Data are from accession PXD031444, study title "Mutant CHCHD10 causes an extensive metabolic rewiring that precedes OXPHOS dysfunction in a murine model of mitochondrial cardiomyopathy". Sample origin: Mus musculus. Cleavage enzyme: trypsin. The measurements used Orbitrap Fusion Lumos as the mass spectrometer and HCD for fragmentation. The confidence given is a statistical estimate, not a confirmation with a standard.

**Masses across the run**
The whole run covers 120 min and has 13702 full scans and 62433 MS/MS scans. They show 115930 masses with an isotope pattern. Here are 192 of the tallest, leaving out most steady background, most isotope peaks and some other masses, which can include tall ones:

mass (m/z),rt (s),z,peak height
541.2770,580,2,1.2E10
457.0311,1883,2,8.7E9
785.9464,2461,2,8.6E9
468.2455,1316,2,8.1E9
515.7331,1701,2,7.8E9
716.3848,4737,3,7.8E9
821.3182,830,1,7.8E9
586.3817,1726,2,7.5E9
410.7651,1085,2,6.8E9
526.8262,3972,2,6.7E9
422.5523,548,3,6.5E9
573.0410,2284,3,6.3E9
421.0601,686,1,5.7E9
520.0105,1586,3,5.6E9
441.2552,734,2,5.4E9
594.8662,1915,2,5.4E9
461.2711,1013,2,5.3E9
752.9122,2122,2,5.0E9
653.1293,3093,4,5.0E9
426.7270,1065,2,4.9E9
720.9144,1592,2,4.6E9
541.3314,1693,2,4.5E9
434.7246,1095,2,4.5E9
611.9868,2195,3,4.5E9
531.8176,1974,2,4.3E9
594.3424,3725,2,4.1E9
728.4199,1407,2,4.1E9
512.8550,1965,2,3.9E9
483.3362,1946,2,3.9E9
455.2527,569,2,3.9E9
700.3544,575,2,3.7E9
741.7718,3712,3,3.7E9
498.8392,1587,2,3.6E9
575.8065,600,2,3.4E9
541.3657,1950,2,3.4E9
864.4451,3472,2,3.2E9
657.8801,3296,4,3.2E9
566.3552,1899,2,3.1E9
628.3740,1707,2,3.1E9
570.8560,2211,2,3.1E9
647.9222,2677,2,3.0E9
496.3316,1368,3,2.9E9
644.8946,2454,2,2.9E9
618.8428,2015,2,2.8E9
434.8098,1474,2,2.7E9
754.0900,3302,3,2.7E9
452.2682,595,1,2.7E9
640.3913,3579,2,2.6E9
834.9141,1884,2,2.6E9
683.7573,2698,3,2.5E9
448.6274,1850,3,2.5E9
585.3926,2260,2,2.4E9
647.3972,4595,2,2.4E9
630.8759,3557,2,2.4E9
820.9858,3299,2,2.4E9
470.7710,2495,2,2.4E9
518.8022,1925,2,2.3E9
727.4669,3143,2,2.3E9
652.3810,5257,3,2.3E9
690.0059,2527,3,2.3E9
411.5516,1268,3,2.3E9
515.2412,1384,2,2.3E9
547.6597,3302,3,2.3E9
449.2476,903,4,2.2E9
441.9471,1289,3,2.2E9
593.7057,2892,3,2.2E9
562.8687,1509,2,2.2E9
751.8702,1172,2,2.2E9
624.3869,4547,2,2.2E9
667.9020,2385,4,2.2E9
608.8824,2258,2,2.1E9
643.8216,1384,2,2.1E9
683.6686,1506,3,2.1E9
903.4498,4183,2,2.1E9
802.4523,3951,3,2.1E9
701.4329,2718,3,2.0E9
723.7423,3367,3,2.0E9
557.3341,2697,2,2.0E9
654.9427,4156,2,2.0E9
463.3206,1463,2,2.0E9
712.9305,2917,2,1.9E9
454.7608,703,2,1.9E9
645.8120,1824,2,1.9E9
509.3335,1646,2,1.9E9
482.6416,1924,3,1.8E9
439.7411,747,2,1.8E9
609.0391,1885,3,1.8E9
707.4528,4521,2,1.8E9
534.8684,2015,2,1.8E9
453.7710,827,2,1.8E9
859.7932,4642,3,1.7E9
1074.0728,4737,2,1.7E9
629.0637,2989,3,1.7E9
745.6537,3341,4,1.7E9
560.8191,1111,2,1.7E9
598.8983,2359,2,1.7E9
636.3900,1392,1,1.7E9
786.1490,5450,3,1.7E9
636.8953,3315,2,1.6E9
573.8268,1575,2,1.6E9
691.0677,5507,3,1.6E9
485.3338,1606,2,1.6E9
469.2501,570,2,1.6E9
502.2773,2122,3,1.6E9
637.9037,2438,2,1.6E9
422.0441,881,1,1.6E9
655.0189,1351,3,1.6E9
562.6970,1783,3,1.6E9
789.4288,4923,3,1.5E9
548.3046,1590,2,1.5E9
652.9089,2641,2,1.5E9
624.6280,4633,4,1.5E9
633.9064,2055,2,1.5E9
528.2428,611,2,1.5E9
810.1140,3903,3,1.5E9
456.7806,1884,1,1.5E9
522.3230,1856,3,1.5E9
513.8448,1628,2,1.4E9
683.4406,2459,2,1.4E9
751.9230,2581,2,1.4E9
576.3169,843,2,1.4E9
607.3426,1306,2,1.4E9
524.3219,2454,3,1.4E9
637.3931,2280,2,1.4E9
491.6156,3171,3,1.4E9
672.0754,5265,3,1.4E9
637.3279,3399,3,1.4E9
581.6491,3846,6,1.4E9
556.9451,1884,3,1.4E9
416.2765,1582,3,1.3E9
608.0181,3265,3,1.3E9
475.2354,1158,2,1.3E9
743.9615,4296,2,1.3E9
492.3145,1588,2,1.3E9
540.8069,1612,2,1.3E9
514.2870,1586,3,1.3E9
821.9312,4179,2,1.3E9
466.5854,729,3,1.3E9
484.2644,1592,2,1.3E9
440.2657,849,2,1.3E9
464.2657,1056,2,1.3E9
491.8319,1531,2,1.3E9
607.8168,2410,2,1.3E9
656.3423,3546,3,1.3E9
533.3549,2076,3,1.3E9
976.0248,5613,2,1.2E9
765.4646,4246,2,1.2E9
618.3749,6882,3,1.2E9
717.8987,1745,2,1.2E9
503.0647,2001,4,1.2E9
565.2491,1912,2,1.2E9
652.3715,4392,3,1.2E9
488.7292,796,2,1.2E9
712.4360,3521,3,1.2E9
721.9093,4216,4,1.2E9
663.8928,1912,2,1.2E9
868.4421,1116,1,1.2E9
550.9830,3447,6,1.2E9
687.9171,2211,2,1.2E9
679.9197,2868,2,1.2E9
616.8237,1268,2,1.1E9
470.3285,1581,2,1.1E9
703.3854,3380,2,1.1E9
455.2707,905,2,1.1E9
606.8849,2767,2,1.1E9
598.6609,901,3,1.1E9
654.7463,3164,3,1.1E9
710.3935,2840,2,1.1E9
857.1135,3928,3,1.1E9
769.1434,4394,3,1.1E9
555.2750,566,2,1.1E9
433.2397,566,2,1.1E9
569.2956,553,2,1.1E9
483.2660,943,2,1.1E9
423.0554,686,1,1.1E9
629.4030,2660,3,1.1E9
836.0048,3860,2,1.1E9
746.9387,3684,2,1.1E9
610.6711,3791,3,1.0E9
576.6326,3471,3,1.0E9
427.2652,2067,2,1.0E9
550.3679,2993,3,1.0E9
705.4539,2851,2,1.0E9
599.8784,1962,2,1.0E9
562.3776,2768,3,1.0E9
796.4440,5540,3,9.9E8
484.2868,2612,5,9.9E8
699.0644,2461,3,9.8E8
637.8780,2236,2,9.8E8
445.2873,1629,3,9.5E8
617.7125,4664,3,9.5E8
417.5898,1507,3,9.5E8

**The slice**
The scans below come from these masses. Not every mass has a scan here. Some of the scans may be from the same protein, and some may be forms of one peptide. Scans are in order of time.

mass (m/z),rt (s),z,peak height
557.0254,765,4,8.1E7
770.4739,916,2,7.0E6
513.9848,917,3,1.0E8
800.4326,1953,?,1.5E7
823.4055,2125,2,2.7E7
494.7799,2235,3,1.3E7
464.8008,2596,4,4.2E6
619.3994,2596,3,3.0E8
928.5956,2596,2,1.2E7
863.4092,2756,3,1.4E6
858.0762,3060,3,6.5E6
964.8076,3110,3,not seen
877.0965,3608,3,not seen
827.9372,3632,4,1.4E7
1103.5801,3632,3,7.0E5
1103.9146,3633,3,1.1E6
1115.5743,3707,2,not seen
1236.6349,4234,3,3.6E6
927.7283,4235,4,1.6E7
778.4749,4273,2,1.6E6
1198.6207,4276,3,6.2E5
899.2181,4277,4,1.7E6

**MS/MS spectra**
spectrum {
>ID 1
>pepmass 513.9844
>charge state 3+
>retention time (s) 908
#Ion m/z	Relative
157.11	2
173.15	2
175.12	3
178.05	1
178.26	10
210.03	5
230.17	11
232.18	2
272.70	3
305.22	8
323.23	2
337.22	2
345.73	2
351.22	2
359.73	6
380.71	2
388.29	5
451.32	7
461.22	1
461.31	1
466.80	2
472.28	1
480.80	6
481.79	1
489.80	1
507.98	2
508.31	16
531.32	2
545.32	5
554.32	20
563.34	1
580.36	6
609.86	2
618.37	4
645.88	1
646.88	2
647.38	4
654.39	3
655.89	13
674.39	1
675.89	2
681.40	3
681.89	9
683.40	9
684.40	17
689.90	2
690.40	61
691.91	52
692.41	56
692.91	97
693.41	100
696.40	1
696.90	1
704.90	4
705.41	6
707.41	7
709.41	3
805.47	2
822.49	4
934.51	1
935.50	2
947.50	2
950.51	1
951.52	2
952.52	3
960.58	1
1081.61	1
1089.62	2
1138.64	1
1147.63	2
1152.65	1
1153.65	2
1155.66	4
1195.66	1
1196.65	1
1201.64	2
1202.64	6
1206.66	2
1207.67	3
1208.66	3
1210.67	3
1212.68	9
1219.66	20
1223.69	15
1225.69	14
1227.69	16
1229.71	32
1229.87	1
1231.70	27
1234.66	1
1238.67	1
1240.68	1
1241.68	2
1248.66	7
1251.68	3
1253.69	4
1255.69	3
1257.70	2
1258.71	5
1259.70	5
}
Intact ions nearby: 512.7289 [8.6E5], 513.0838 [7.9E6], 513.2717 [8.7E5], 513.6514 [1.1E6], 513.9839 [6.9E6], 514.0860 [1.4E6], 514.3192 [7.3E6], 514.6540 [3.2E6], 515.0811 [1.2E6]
Best hit: RK[+304.2071]ELEEK[+304.2071]
ID confidence: very high, 99%
Source protein: Myosin-6 (Myh6, Q02566) (or a close relative)
Peak assignments: {"intact tag": 305.22, "b3-NH3++": 351.22, "b3++": 359.73, "y1": 451.32, "b5-NH3++": 472.28, "b5++": 480.80, "precursor-H2O+++": 507.98, "precursor-NH3+++": 508.31, "b6++": 545.32, "y2-NH3": 563.34, "y2": 580.36, "y6++": 692.41, "y3": 709.41, "y4-NH3": 805.47, "y4": 822.49, "y5-NH3": 934.51, "y5": 951.52, "b5": 960.58, "b6": 1089.62}

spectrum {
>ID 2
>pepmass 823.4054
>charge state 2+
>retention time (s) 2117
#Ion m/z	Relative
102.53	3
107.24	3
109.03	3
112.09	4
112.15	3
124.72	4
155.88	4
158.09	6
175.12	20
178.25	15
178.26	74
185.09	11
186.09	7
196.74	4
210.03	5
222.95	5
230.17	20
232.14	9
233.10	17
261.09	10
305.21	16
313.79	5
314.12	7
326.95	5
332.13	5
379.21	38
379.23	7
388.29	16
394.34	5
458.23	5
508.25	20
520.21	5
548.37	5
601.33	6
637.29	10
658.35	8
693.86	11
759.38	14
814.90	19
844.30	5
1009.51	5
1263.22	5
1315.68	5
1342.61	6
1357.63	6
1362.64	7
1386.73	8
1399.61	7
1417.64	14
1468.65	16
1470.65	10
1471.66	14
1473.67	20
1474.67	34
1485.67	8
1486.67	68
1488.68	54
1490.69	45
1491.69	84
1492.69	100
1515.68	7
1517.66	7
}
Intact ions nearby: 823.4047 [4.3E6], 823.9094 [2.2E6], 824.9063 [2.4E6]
Best hit: EMANMK[+304.2071]EEFGR
ID confidence: very high, 98%
Source protein: Myosin-6 (Myh6, Q02566)
Peak assignments: {"immonium R-NH3": 112.09, "y1-NH3": 158.09, "y1": 175.12, "y2": 232.14, "a2": 233.10, "b2": 261.09, "intact tag": 305.21, "b3-H2O": 314.12, "b3": 332.13, "y3": 379.21, "y4": 508.25, "y5": 637.29, "b6": 1009.51}

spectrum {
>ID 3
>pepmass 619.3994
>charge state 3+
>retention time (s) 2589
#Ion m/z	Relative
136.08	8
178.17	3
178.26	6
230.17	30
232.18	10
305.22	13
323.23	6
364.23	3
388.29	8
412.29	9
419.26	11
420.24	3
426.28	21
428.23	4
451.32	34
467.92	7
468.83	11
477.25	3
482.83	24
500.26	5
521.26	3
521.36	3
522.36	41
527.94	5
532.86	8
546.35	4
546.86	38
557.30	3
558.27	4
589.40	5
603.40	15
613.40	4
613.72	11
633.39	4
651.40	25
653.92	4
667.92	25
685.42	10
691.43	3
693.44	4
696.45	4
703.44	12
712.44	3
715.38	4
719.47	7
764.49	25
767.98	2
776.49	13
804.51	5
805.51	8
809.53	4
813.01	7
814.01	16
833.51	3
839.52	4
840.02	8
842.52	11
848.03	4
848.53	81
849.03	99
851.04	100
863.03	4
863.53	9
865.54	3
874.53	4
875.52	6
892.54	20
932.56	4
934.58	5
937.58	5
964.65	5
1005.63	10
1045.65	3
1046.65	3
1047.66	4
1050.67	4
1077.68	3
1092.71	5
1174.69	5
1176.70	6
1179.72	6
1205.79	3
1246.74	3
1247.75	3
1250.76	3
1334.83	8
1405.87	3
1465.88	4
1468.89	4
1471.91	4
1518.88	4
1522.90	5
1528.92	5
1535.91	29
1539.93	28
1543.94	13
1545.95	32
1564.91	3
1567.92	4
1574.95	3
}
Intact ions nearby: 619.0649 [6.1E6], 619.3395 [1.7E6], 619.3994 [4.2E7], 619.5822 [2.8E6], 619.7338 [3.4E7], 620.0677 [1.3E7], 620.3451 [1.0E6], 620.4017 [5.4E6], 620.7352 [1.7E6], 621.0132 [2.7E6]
Best hit: [+304.2071]-NK[+304.2071]IQLEAK[+304.2071]
ID confidence: very high, 99%
Source protein: Myosin-6 (Myh6, Q02566) (or a close relative)
Peak assignments: {"intact tag": 305.22, "b1": 419.26, "b2++": 426.28, "y1": 451.32, "b3++": 482.83, "y2": 522.36, "b4++": 546.86, "b5++": 603.40, "precursor-H2O+++": 613.40, "precursor-NH3+++": 613.72, "y3-H2O": 633.39, "y3": 651.40, "b6++": 667.92, "b7++": 703.44, "y7++": 719.47, "y4": 764.49, "y5-H2O": 874.53, "y5-NH3": 875.52, "y5": 892.54, "b3": 964.65, "y6": 1005.63, "b4": 1092.71, "b5": 1205.79, "b6": 1334.83, "b7": 1405.87}

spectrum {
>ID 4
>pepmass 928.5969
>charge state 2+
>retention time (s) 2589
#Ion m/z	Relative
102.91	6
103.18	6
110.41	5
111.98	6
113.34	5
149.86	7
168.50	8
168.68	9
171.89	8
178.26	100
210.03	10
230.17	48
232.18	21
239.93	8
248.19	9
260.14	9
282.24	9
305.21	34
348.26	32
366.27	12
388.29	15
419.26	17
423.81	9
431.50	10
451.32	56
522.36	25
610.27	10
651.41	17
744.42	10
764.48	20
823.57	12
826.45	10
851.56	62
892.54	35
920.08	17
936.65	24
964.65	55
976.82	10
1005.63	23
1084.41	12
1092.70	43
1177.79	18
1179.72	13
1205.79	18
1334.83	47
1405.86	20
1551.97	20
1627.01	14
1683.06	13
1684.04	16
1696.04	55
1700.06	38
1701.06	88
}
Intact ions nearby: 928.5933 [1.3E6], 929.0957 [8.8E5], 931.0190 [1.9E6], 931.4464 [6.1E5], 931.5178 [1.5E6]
Same neutral mass as scan 3, in a different charge state and at about the same time. Recurring here: that scan's b6, b7, y1, y2, y3, y4, y5 and y6.
Best hit: [+304.2071]-NK[+304.2071]IQLEAK[+304.2071]
ID confidence: very high, 99%
Source protein: Myosin-6 (Myh6, Q02566) (or a close relative)
Peak assignments: {"intact tag": 305.21, "b1": 419.26, "y1": 451.32, "y2": 522.36, "y3": 651.41, "y4": 764.48, "a2": 823.57, "b2": 851.56, "y5": 892.54, "precursor-NH3++": 920.08, "a3": 936.65, "b3": 964.65, "y6": 1005.63, "b4": 1092.70, "a5": 1177.79, "b5": 1205.79, "b6": 1334.83, "b7": 1405.86}

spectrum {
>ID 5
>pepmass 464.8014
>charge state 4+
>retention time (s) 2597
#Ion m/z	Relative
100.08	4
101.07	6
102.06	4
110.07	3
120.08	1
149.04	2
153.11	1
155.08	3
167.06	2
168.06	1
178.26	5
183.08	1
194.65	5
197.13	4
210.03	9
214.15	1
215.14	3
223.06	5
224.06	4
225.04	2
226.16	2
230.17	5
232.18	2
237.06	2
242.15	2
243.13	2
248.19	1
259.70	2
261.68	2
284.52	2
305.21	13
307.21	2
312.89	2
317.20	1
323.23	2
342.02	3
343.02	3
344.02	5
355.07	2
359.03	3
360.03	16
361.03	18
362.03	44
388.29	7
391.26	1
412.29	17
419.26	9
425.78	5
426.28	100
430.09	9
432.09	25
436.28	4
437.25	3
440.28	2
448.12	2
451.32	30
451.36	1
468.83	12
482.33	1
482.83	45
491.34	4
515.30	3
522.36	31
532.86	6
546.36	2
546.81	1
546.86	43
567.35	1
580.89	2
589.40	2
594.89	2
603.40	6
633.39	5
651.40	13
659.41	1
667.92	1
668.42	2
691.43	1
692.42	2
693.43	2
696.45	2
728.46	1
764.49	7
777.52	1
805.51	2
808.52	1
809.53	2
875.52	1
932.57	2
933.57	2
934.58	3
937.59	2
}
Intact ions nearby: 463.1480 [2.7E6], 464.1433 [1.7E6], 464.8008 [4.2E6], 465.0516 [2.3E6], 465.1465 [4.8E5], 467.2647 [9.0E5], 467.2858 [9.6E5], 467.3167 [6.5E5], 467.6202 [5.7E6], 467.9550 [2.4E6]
Same neutral mass as scan 3, at another charge and at about the same time. The peaks in common include scan 3's b3++, b4++, b5++, b6++, y1, y2, y3 and y4.
Best hit: [+304.2071]-NK[+304.2071]IQLEAK[+304.2071]
ID confidence: very high, 99%
Source protein: Myosin-6 (Myh6, Q02566) (or a close relative)
Peak assignments: {"immonium Q": 101.07, "immonium E": 102.06, "IQ-CO internal": 214.15, "LE-CO internal": 215.14, "y1++": 226.16, "IQ internal": 242.15, "LE internal": 243.13, "y2++": 261.68, "intact tag": 305.21, "y3-H2O++": 317.20, "a1": 391.26, "b1": 419.26, "b2++": 426.28, "y1": 451.32, "b3++": 482.83, "y2": 522.36, "b4++": 546.86, "b5-NH3++": 594.89, "b5++": 603.40, "y3-H2O": 633.39, "y3": 651.40, "b6-NH3++": 659.41, "b6++": 667.92, "y4": 764.49, "y5-NH3": 875.52}

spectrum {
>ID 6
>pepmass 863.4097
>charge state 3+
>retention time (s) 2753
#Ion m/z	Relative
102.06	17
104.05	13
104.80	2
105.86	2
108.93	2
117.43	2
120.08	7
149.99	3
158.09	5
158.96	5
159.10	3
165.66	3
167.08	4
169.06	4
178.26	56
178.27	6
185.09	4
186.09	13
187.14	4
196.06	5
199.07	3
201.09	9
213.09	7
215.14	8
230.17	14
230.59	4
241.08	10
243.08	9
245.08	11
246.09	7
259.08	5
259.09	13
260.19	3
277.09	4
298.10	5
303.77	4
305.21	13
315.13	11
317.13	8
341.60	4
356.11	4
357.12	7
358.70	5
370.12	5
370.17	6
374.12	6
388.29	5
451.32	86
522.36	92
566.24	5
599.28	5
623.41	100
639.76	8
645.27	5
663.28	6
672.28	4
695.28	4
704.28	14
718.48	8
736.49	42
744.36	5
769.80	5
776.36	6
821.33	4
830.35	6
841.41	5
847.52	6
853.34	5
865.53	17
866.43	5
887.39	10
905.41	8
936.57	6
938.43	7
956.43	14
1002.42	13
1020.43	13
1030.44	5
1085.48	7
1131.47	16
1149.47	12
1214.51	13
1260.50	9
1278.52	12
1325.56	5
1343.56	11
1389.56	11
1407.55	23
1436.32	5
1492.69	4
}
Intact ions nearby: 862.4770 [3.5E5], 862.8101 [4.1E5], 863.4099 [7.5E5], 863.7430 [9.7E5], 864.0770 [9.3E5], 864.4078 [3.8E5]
Best hit: EM[+15.9949]TERLEDEEEMNAELTAK[+304.2071]
ID confidence: very high, 99%
Source protein: Myosin-6 (Myh6, Q02566) (or a close relative)
Peak assignments: {"a1": 102.06, "immonium M": 104.05, "NA-CO internal": 158.09, "NA internal": 186.09, "LT-CO internal": 187.14, "AE internal": 201.09, "b2-CH4SO": 213.09, "LT internal": 215.14, "EE-H2O internal": 241.08, "ED internal": 245.08, "MN internal": 246.09, "b2-H2O": 259.08, "EE internal": 259.09, "b2": 277.09, "intact tag": 305.21, "NAE internal": 315.13, "MNA internal": 317.13, "EDE-H2O internal": 356.11, "EDE internal": 374.12, "y1": 451.32, "y2": 522.36, "b9-H2O++": 566.24, "b5-CH4SO": 599.28, "y3": 623.41, "b10++": 639.76, "b5-H2O": 645.27, "b5": 663.28, "b11-H2O++": 695.28, "b11++": 704.28, "y4-H2O": 718.48, "y4": 736.49, "b12++": 769.80, "b6": 776.36, "b7-CH4SO": 841.41, "y5-H2O": 847.52, "b14-H2O++": 853.34, "y5": 865.53, "b7-H2O": 887.39, "b7": 905.41, "y6": 936.57, "b8-CH4SO": 956.43, "b8-H2O": 1002.42, "b8": 1020.43, "b9-CH4SO": 1085.48, "b9-H2O": 1131.47, "b9": 1149.47, "b10-CH4SO": 1214.51, "b10-H2O": 1260.50, "b10": 1278.52, "b11-CH4SO": 1343.56, "b11-H2O": 1389.56, "b11": 1407.55}

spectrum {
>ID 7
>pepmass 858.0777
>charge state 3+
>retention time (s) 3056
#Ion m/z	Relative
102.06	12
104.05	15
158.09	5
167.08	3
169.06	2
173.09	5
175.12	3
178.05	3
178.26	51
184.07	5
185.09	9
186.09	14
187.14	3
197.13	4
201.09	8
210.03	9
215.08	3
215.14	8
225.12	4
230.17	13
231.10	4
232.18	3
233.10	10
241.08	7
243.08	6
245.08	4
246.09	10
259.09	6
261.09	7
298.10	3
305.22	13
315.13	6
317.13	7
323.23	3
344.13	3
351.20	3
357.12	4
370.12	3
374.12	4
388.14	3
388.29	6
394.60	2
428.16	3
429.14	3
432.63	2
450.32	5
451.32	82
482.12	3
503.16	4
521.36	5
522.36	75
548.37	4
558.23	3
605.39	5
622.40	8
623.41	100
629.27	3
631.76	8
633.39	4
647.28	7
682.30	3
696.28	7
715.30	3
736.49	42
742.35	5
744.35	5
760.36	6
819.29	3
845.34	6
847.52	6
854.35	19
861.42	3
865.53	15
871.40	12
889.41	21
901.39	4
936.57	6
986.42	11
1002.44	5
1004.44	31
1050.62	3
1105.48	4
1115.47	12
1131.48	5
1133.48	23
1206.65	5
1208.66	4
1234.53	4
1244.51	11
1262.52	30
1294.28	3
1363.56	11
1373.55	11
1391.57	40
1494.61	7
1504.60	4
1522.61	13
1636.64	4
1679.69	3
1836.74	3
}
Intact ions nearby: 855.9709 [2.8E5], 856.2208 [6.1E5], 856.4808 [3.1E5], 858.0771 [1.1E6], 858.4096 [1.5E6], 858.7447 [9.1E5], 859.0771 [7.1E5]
Compared with scan 6, this peptide measures about 16.00 Da lighter. The peaks in common include scan 6's y1, y2, y3, y4, y5 and y6. Moved by the same mass: scan 6's b2 to 261.09, b5 to 647.28, b6 to 760.36, b7 to 889.41, b8 to 1004.44.
Best hit: EMTERLEDEEEMNAELTAK[+304.2071]
ID confidence: very high, 99%
Source protein: Myosin-6 (Myh6, Q02566) (or a close relative)
Peak assignments: {"a1": 102.06, "immonium M": 104.05, "NA-CO internal": 158.09, "TA internal": 173.09, "NA internal": 186.09, "LT-CO internal": 187.14, "LT-H2O internal": 197.13, "AE internal": 201.09, "LT internal": 215.14, "TE internal": 231.10, "a2": 233.10, "EE-H2O internal": 241.08, "b2-H2O": 243.08, "ED internal": 245.08, "MN internal": 246.09, "EE internal": 259.09, "b2": 261.09, "intact tag": 305.22, "NAE internal": 315.13, "MNA internal": 317.13, "b3-H2O": 344.13, "EEE-H2O internal": 370.12, "EDE internal": 374.12, "EEE internal": 388.14, "y1": 451.32, "EDEE internal": 503.16, "y2": 522.36, "b9-H2O++": 558.23, "y3-H2O": 605.39, "y3": 623.41, "b5-H2O": 629.27, "b10++": 631.76, "b5": 647.28, "b11++": 696.28, "y4": 736.49, "b6-H2O": 742.35, "b6": 760.36, "b14-H2O++": 845.34, "y5-H2O": 847.52, "b14++": 854.35, "a7": 861.42, "y5": 865.53, "b7-H2O": 871.40, "b7": 889.41, "y6": 936.57, "b8-H2O": 986.42, "b8": 1004.44, "y7": 1050.62, "a9": 1105.48, "b9-H2O": 1115.47, "b9": 1133.48, "a10": 1234.53, "b10-H2O": 1244.51, "b10": 1262.52, "a11": 1363.56, "b11-H2O": 1373.55, "b11": 1391.57, "a12": 1494.61, "b12-H2O": 1504.60, "b12": 1522.61, "b13": 1636.64, "b15": 1836.74}

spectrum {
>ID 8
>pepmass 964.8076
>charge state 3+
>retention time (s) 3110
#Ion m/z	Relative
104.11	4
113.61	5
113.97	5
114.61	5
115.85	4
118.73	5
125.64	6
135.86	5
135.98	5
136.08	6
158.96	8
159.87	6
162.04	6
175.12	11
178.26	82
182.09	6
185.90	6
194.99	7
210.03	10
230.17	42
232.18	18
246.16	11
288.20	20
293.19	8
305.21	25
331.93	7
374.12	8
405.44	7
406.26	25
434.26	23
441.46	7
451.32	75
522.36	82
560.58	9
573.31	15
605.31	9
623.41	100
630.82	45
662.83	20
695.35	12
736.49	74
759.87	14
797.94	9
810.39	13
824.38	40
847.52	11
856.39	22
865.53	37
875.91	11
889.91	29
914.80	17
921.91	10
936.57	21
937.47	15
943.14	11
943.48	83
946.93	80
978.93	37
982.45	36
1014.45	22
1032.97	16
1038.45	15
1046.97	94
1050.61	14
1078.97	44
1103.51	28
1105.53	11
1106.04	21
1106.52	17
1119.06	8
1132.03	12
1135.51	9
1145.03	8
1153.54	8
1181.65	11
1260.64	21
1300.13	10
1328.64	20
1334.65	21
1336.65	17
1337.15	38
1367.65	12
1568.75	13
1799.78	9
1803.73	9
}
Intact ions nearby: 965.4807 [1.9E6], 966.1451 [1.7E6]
Compared with scan 6, this peptide measures about 304.19 Da heavier. The peaks in common include scan 6's y1, y2, y3, y4, y5 and y6. Shifted by that mass, divided by the ion's charge: that scan's b11++ to 856.39, b12++ to 921.91.
Best hit: [+304.2071]-EM[+15.9949]TERLEDEEEMNAELTAK[+304.2071]
ID confidence: very high, 99%
Source protein: Myosin-6 (Myh6, Q02566) (or a close relative)
Peak assignments: {"intact tag": 305.21, "EDE internal": 374.12, "a1": 406.26, "b1": 434.26, "y1": 451.32, "y2": 522.36, "b7++": 605.31, "y3": 623.41, "b8++": 662.83, "y4": 736.49, "y5-H2O": 847.52, "b11++": 856.39, "y5": 865.53, "b12++": 921.91, "y6": 936.57, "precursor-CH4SO+++": 943.48, "b13++": 978.93, "b14++": 1014.45, "y7": 1050.61, "b15++": 1078.97, "y16++": 1106.04, "b16++": 1135.51, "y8": 1181.65, "b8-CH4SO": 1260.64}

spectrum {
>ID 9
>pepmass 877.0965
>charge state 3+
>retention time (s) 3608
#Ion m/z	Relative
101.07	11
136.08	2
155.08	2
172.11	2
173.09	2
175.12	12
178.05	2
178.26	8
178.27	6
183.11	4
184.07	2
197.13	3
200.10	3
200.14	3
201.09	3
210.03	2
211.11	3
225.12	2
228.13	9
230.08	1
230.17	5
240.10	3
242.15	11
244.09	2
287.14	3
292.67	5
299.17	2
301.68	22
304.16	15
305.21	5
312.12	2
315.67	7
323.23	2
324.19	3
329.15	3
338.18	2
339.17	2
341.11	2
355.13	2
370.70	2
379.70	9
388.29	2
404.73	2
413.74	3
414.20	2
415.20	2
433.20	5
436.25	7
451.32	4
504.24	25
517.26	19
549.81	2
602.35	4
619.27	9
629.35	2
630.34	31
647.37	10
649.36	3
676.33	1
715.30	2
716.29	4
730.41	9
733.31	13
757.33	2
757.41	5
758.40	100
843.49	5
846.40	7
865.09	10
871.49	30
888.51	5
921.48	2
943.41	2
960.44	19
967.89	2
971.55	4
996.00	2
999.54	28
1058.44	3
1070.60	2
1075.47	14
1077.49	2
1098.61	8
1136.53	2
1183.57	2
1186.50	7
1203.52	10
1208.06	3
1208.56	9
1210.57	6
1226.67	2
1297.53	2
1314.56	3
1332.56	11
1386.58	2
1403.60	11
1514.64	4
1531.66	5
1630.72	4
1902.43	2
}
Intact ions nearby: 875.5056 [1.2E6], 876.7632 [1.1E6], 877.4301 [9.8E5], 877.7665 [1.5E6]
Best hit: unassigned

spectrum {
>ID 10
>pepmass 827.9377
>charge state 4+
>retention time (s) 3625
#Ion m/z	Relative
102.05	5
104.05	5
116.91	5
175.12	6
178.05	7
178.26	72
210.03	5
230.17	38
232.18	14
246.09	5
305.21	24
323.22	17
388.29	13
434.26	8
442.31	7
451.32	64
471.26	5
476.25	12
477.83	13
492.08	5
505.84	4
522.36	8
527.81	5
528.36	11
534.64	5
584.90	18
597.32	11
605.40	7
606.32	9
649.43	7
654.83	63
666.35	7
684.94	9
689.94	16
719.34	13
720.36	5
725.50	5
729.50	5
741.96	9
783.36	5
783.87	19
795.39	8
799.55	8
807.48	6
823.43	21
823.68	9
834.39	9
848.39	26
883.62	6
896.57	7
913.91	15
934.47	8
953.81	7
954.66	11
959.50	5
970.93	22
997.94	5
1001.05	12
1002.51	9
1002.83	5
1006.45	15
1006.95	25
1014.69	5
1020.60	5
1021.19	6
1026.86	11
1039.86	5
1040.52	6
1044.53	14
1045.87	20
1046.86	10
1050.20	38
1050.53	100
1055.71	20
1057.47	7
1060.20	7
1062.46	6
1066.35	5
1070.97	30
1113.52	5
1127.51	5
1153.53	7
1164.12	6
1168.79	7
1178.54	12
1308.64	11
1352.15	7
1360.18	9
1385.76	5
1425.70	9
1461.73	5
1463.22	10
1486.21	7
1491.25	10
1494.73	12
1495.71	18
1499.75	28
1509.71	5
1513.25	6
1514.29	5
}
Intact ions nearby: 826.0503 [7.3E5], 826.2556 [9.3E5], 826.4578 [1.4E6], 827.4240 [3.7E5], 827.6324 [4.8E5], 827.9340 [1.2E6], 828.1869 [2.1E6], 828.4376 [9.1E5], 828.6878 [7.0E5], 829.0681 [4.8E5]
Best hit: [+304.2071]-EMTERLEDEEEMNAELTAK[+304.2071]K[+304.2071]
ID confidence: very high, 99%
Source protein: Myosin-6 (Myh6, Q02566) (or a close relative)
Peak assignments: {"immonium E": 102.05, "immonium M": 104.05, "MN internal": 246.09, "intact tag": 305.21, "b1": 434.26, "y2++": 442.31, "y1": 451.32, "b5++": 476.25, "y3++": 477.83, "y4++": 528.36, "y5++": 584.90, "b7++": 597.32, "TAK[+304.2071] internal": 605.40, "y6++": 649.43, "b8++": 654.83, "b3": 666.35, "y7++": 684.94, "b9++": 719.34, "y8++": 741.96, "b10++": 783.87, "b4": 795.39, "y9++": 807.48, "precursor-H2O++++": 823.43, "precursor-NH3++++": 823.68, "b11++": 848.39, "y2": 883.62, "b12++": 913.91, "b5-NH3": 934.47, "y3": 954.66, "b13++": 970.93, "b14-NH3++": 997.94, "y12++": 1001.05, "b14++": 1006.45, "b14++ M+1": 1006.95, "y4": 1055.71, "b15-NH3++": 1062.46, "b15++": 1070.97, "b16++": 1127.51, "y5": 1168.79, "b8": 1308.64}

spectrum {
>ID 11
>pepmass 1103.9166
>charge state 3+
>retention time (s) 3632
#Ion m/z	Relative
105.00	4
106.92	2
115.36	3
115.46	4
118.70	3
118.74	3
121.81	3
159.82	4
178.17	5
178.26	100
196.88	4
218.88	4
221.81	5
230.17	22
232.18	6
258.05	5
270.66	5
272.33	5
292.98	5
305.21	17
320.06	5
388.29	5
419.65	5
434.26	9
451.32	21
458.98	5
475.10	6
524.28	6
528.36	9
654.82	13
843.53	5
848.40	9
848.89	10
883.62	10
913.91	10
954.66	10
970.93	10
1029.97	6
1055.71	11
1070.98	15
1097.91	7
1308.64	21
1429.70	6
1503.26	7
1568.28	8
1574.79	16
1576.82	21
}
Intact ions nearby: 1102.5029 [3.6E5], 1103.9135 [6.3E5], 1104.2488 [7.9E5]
Best hit: [+304.2071]-EMTERLEDEEEMNAELTAK[+304.2071]K[+304.2071] selected as M+1
ID confidence: very high, 99%
Source protein: Myosin-6 (Myh6, Q02566) (or a close relative)
Peak assignments: {"intact tag": 305.21, "b1": 434.26, "y1": 451.32, "b6-NH3++": 524.28, "y4++": 528.36, "b8++": 654.82, "b11++": 848.40, "b11++ M+1": 848.89, "y2": 883.62, "b12++": 913.91, "y3": 954.66, "b13++": 970.93, "y4": 1055.71, "b15++": 1070.98, "precursor-NH3+++": 1097.91, "b8": 1308.64, "b19++": 1429.70}

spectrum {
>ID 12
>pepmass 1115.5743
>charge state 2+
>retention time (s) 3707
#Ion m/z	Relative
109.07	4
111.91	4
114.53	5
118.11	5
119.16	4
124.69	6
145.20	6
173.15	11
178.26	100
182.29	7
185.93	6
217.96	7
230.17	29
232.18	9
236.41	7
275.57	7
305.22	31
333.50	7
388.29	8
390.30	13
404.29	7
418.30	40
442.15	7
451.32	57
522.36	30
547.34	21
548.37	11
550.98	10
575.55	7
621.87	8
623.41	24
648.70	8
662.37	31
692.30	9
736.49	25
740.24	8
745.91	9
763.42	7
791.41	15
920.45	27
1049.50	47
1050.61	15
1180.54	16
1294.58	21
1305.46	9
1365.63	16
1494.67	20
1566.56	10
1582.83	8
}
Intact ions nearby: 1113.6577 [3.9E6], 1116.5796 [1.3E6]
Relative to scan 7, this peptide measures about 342.08 Da lighter. The peaks in common include scan 7's y1, y2, y3, y4 and y7. Moved by the same mass: that scan's b7 to 547.34 (b2 here), b8 to 662.37 (b3 here), b9 to 791.41 (b4 here), b10 to 920.45 (b5 here), b11 to 1049.50 (b6 here).
Best hit: [+304.2071]-LEDEEEMNAELTAK[+304.2071]
ID confidence: very high, 99%
Source protein: Myosin-6 (Myh6, Q02566) (or a close relative)
Peak assignments: {"intact tag": 305.22, "a1": 390.30, "b1": 418.30, "y1": 451.32, "y2": 522.36, "b2": 547.34, "y3": 623.41, "b3": 662.37, "y4": 736.49, "a4": 763.42, "b4": 791.41, "b5": 920.45, "b6": 1049.50, "y7": 1050.61, "b7": 1180.54, "b8": 1294.58, "b9": 1365.63, "b10": 1494.67}

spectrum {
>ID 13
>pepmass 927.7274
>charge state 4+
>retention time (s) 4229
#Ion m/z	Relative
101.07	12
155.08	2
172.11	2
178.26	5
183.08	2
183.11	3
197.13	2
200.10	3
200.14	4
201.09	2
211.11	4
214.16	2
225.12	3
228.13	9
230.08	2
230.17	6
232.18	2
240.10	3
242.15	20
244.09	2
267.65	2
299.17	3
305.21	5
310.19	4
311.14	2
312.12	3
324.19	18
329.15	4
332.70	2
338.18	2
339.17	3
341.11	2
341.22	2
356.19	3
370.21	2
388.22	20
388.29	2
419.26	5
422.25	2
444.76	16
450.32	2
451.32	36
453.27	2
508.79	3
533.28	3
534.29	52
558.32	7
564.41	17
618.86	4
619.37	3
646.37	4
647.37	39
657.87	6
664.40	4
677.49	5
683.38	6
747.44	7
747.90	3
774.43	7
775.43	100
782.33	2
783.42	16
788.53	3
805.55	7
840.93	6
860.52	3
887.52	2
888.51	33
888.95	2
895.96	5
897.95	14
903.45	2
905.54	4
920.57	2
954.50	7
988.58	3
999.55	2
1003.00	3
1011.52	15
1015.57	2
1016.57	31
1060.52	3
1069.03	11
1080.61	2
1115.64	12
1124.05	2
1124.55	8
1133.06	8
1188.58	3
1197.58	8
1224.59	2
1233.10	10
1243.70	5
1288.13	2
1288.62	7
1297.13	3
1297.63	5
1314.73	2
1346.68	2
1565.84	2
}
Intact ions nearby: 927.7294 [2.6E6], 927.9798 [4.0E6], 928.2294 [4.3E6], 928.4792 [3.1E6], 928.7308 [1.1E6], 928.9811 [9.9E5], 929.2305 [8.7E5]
Best hit: [+304.2071]-NDLQLQVQAEQDNLNDAEERC[+57.0215]DQLIK[+304.2071]
ID confidence: very high, 99%
Source protein: Myosin-6 (Myh6, Q02566)
Peak assignments: {"immonium Q": 101.07, "QA-CO internal": 172.11, "AE-H2O internal": 183.08, "QA internal": 200.10, "QV-CO internal": 200.14, "AE internal": 201.09, "LQ-CO internal": 214.16, "QV internal": 228.13, "DN internal": 230.08, "LQ internal": 242.15, "QD internal": 244.09, "VQA internal": 299.17, "intact tag": 305.21, "QAE-H2O internal": 311.14, "QAE internal": 329.15, "LQV internal": 341.22, "QVQ internal": 356.19, "QLQ internal": 370.21, "b1": 419.26, "y1": 451.32, "b2": 534.29, "y2": 564.41, "y7++": 618.86, "a3": 619.37, "b3": 647.37, "y3": 677.49, "y8++": 683.38, "a4": 747.44, "y9++": 747.90, "b4": 775.43, "y10++": 783.42, "y4-NH3": 788.53, "y4": 805.55, "y11++": 840.93, "a5": 860.52, "b5": 888.51, "y12-H2O++": 888.95, "y12++": 897.95, "y5": 920.57, "y13++": 954.50, "a6": 988.58, "b6-NH3": 999.55, "y14-NH3++": 1003.00, "y14++": 1011.52, "b6": 1016.57, "y15-NH3++": 1060.52, "y15++": 1069.03, "y6": 1080.61, "b7": 1115.64, "y16-H2O++": 1124.05, "y16-NH3++": 1124.55, "y16++": 1133.06, "y17-H2O++": 1188.58, "y17++": 1197.58, "y18-NH3++": 1224.59, "y18++": 1233.10, "b8": 1243.70, "y19-H2O++": 1288.13, "y19-NH3++": 1288.62, "y19++": 1297.13, "y19++ M+1": 1297.63, "b9": 1314.73, "y20++": 1346.68, "y10": 1565.84}

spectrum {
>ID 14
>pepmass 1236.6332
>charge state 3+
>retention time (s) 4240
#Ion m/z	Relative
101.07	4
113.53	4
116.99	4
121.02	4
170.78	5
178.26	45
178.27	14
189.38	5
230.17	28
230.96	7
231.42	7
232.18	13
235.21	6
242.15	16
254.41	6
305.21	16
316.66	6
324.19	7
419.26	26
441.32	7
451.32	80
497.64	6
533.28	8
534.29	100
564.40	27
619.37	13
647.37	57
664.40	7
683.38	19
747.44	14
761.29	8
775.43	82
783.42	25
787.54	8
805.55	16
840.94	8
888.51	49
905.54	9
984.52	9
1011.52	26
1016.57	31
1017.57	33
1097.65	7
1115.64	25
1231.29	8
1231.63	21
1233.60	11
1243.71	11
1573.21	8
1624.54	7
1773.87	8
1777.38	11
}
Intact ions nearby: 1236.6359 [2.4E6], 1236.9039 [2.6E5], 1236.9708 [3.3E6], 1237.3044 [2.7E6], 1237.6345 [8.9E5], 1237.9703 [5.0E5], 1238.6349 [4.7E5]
Same neutral mass as scan 13, in a different charge state and at about the same time. Shared peaks include scan 13's b8, y1, y2, y4, y8++, y10++, y11++ and y14++.
Best hit: [+304.2071]-NDLQLQVQAEQDNLNDAEERC[+57.0215]DQLIK[+304.2071]
ID confidence: very high, 99%
Source protein: Myosin-6 (Myh6, Q02566)
Peak assignments: {"immonium Q": 101.07, "LQ internal": 242.15, "intact tag": 305.21, "b1": 419.26, "y1": 451.32, "b2": 534.29, "y2": 564.40, "b3": 647.37, "y8++": 683.38, "a4": 747.44, "b4": 775.43, "y10++": 783.42, "y4-H2O": 787.54, "y4": 805.55, "y11++": 840.94, "b5": 888.51, "y14++": 1011.52, "b6": 1016.57, "b6 M+1": 1017.57, "b7": 1115.64, "b8": 1243.71}

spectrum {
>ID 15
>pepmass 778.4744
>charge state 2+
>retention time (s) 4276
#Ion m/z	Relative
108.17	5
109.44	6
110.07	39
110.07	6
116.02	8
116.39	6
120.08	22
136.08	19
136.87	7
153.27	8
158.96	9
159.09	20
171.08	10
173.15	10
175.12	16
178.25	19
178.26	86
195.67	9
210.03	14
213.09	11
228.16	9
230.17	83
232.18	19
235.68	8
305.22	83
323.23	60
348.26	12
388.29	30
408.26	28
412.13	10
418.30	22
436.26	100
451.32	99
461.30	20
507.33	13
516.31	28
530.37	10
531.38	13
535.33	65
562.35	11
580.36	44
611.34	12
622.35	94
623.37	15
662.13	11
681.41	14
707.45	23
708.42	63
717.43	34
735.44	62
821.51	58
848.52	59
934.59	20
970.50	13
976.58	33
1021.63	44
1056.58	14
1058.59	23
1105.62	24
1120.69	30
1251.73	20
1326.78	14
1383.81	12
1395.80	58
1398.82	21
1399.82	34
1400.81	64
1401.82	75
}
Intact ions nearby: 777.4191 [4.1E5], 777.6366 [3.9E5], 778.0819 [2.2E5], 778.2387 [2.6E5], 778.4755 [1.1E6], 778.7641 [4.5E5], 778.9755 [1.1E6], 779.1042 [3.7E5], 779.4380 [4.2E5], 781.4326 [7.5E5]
Best hit: [+304.2071]-MVSLLQEK[+304.2071]
ID confidence: very high, 99%
Source protein: Myosin-6 (Myh6, Q02566) (or a close relative)
Peak assignments: {"intact tag": 305.22, "a1": 408.26, "b1": 436.26, "y1": 451.32, "a2": 507.33, "b2": 535.33, "y2-H2O": 562.35, "y2": 580.36, "b3": 622.35, "a4": 707.45, "y3": 708.42, "b4-H2O": 717.43, "b4": 735.44, "y4": 821.51, "b5": 848.52, "y5": 934.59, "b6": 976.58, "y6": 1021.63, "b7": 1105.62, "y7": 1120.69}

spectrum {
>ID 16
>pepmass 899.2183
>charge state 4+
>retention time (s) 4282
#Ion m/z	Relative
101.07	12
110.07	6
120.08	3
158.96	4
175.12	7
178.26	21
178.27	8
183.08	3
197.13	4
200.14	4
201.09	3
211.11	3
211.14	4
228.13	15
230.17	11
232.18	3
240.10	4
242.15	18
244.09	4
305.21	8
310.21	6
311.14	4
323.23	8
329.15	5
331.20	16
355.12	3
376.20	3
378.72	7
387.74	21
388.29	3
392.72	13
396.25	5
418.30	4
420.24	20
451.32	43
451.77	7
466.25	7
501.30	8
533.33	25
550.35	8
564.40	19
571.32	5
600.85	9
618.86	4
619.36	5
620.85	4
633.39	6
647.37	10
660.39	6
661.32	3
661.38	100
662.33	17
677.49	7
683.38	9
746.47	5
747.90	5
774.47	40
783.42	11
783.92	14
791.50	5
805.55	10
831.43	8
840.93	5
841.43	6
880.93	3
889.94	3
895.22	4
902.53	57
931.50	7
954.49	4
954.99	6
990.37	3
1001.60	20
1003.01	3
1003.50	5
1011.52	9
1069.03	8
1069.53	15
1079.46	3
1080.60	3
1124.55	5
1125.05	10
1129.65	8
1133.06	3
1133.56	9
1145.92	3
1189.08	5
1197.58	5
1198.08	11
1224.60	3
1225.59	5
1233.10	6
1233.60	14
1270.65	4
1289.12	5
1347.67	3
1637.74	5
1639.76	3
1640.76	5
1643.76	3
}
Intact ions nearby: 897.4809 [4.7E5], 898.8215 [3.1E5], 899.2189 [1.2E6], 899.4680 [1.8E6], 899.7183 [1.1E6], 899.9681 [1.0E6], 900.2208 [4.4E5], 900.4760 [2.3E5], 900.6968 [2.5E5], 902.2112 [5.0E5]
Relative to scan 14, the neutral mass is about 114.03 Da lighter. The peaks in common include scan 14's y1, y2, y4, y8++, y10++, y11++ and y14++. Shifted by that mass: that scan's b2 to 420.24 (b1 here), b3 to 533.33 (b2 here), b4 to 661.38 (b3 here), b5 to 774.47 (b4 here), b6 to 902.53 (b5 here).
Best hit: [+304.2071]-DLQLQVQAEQDNLNDAEERC[+57.0215]DQLIK[+304.2071]
ID confidence: very high, 99%
Source protein: Myosin-6 (Myh6, Q02566)
Peak assignments: {"immonium Q": 101.07, "AE-H2O internal": 183.08, "QV-CO internal": 200.14, "AE internal": 201.09, "QV internal": 228.13, "LQ internal": 242.15, "QD internal": 244.09, "intact tag": 305.21, "QAE-H2O internal": 311.14, "QAE internal": 329.15, "b1": 420.24, "y1": 451.32, "b2": 533.33, "y2": 564.40, "y7++": 618.86, "y7++ M+1": 619.36, "a3": 633.39, "b3": 661.38, "y3": 677.49, "y8++": 683.38, "a4": 746.47, "y9++": 747.90, "b4": 774.47, "y10++": 783.42, "y10++ M+1": 783.92, "y4": 805.55, "y11++": 840.93, "y11++ M+1": 841.43, "b5": 902.53, "y13++": 954.49, "y13++ M+1": 954.99, "b6": 1001.60, "y14-NH3++": 1003.01, "y14-NH3++ M+1": 1003.50, "y14++": 1011.52, "y15++": 1069.03, "y15++ M+1": 1069.53, "y6": 1080.60, "y16-NH3++": 1124.55, "y16-NH3++ M+1": 1125.05, "b7": 1129.65, "y16++": 1133.06, "y17-NH3++": 1189.08, "y17++": 1197.58, "y17++ M+1": 1198.08, "y18++": 1233.10, "y18++ M+1": 1233.60}

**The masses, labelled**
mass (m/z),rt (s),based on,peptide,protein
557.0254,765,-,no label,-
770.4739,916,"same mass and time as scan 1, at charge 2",RK[+304.2071]ELEEK[+304.2071],Myh6 (or a close relative)
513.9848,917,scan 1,RK[+304.2071]ELEEK[+304.2071],Myh6 (or a close relative)
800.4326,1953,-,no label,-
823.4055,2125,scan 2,EMANMK[+304.2071]EEFGR,Myh6
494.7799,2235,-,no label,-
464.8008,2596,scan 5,[+304.2071]-NK[+304.2071]IQLEAK[+304.2071],Myh6 (or a close relative)
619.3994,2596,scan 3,[+304.2071]-NK[+304.2071]IQLEAK[+304.2071],Myh6 (or a close relative)
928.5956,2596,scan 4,[+304.2071]-NK[+304.2071]IQLEAK[+304.2071],Myh6 (or a close relative)
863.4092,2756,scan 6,EM[+15.9949]TERLEDEEEMNAELTAK[+304.2071],Myh6 (or a close relative)
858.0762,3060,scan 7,EMTERLEDEEEMNAELTAK[+304.2071],Myh6 (or a close relative)
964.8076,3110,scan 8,[+304.2071]-EM[+15.9949]TERLEDEEEMNAELTAK[+304.2071],Myh6 (or a close relative)
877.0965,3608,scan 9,no label,-
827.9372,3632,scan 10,[+304.2071]-EMTERLEDEEEMNAELTAK[+304.2071]K[+304.2071],Myh6 (or a close relative)
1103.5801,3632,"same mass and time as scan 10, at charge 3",[+304.2071]-EMTERLEDEEEMNAELTAK[+304.2071]K[+304.2071],Myh6 (or a close relative)
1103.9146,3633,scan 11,[+304.2071]-EMTERLEDEEEMNAELTAK[+304.2071]K[+304.2071] selected as M+1,Myh6 (or a close relative)
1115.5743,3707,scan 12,[+304.2071]-LEDEEEMNAELTAK[+304.2071],Myh6 (or a close relative)
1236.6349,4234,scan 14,[+304.2071]-NDLQLQVQAEQDNLNDAEERC[+57.0215]DQLIK[+304.2071],Myh6
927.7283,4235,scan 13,[+304.2071]-NDLQLQVQAEQDNLNDAEERC[+57.0215]DQLIK[+304.2071],Myh6
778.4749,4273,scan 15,[+304.2071]-MVSLLQEK[+304.2071],Myh6 (or a close relative)
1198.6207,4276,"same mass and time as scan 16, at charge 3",[+304.2071]-DLQLQVQAEQDNLNDAEERC[+57.0215]DQLIK[+304.2071],Myh6
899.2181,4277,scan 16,[+304.2071]-DLQLQVQAEQDNLNDAEERC[+57.0215]DQLIK[+304.2071],Myh6

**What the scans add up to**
- Scans 1, 2, 3, 4, 5, 6, 7, 8, 10, 11, 12, 13, 14, 15 and 16: 9 peptides of Myosin-6 (Myh6, Q02566). These scans cover residues 850-860, 872-920 and 923-942 of its 1938 residues. 6 of the peptides could also come from a close relative.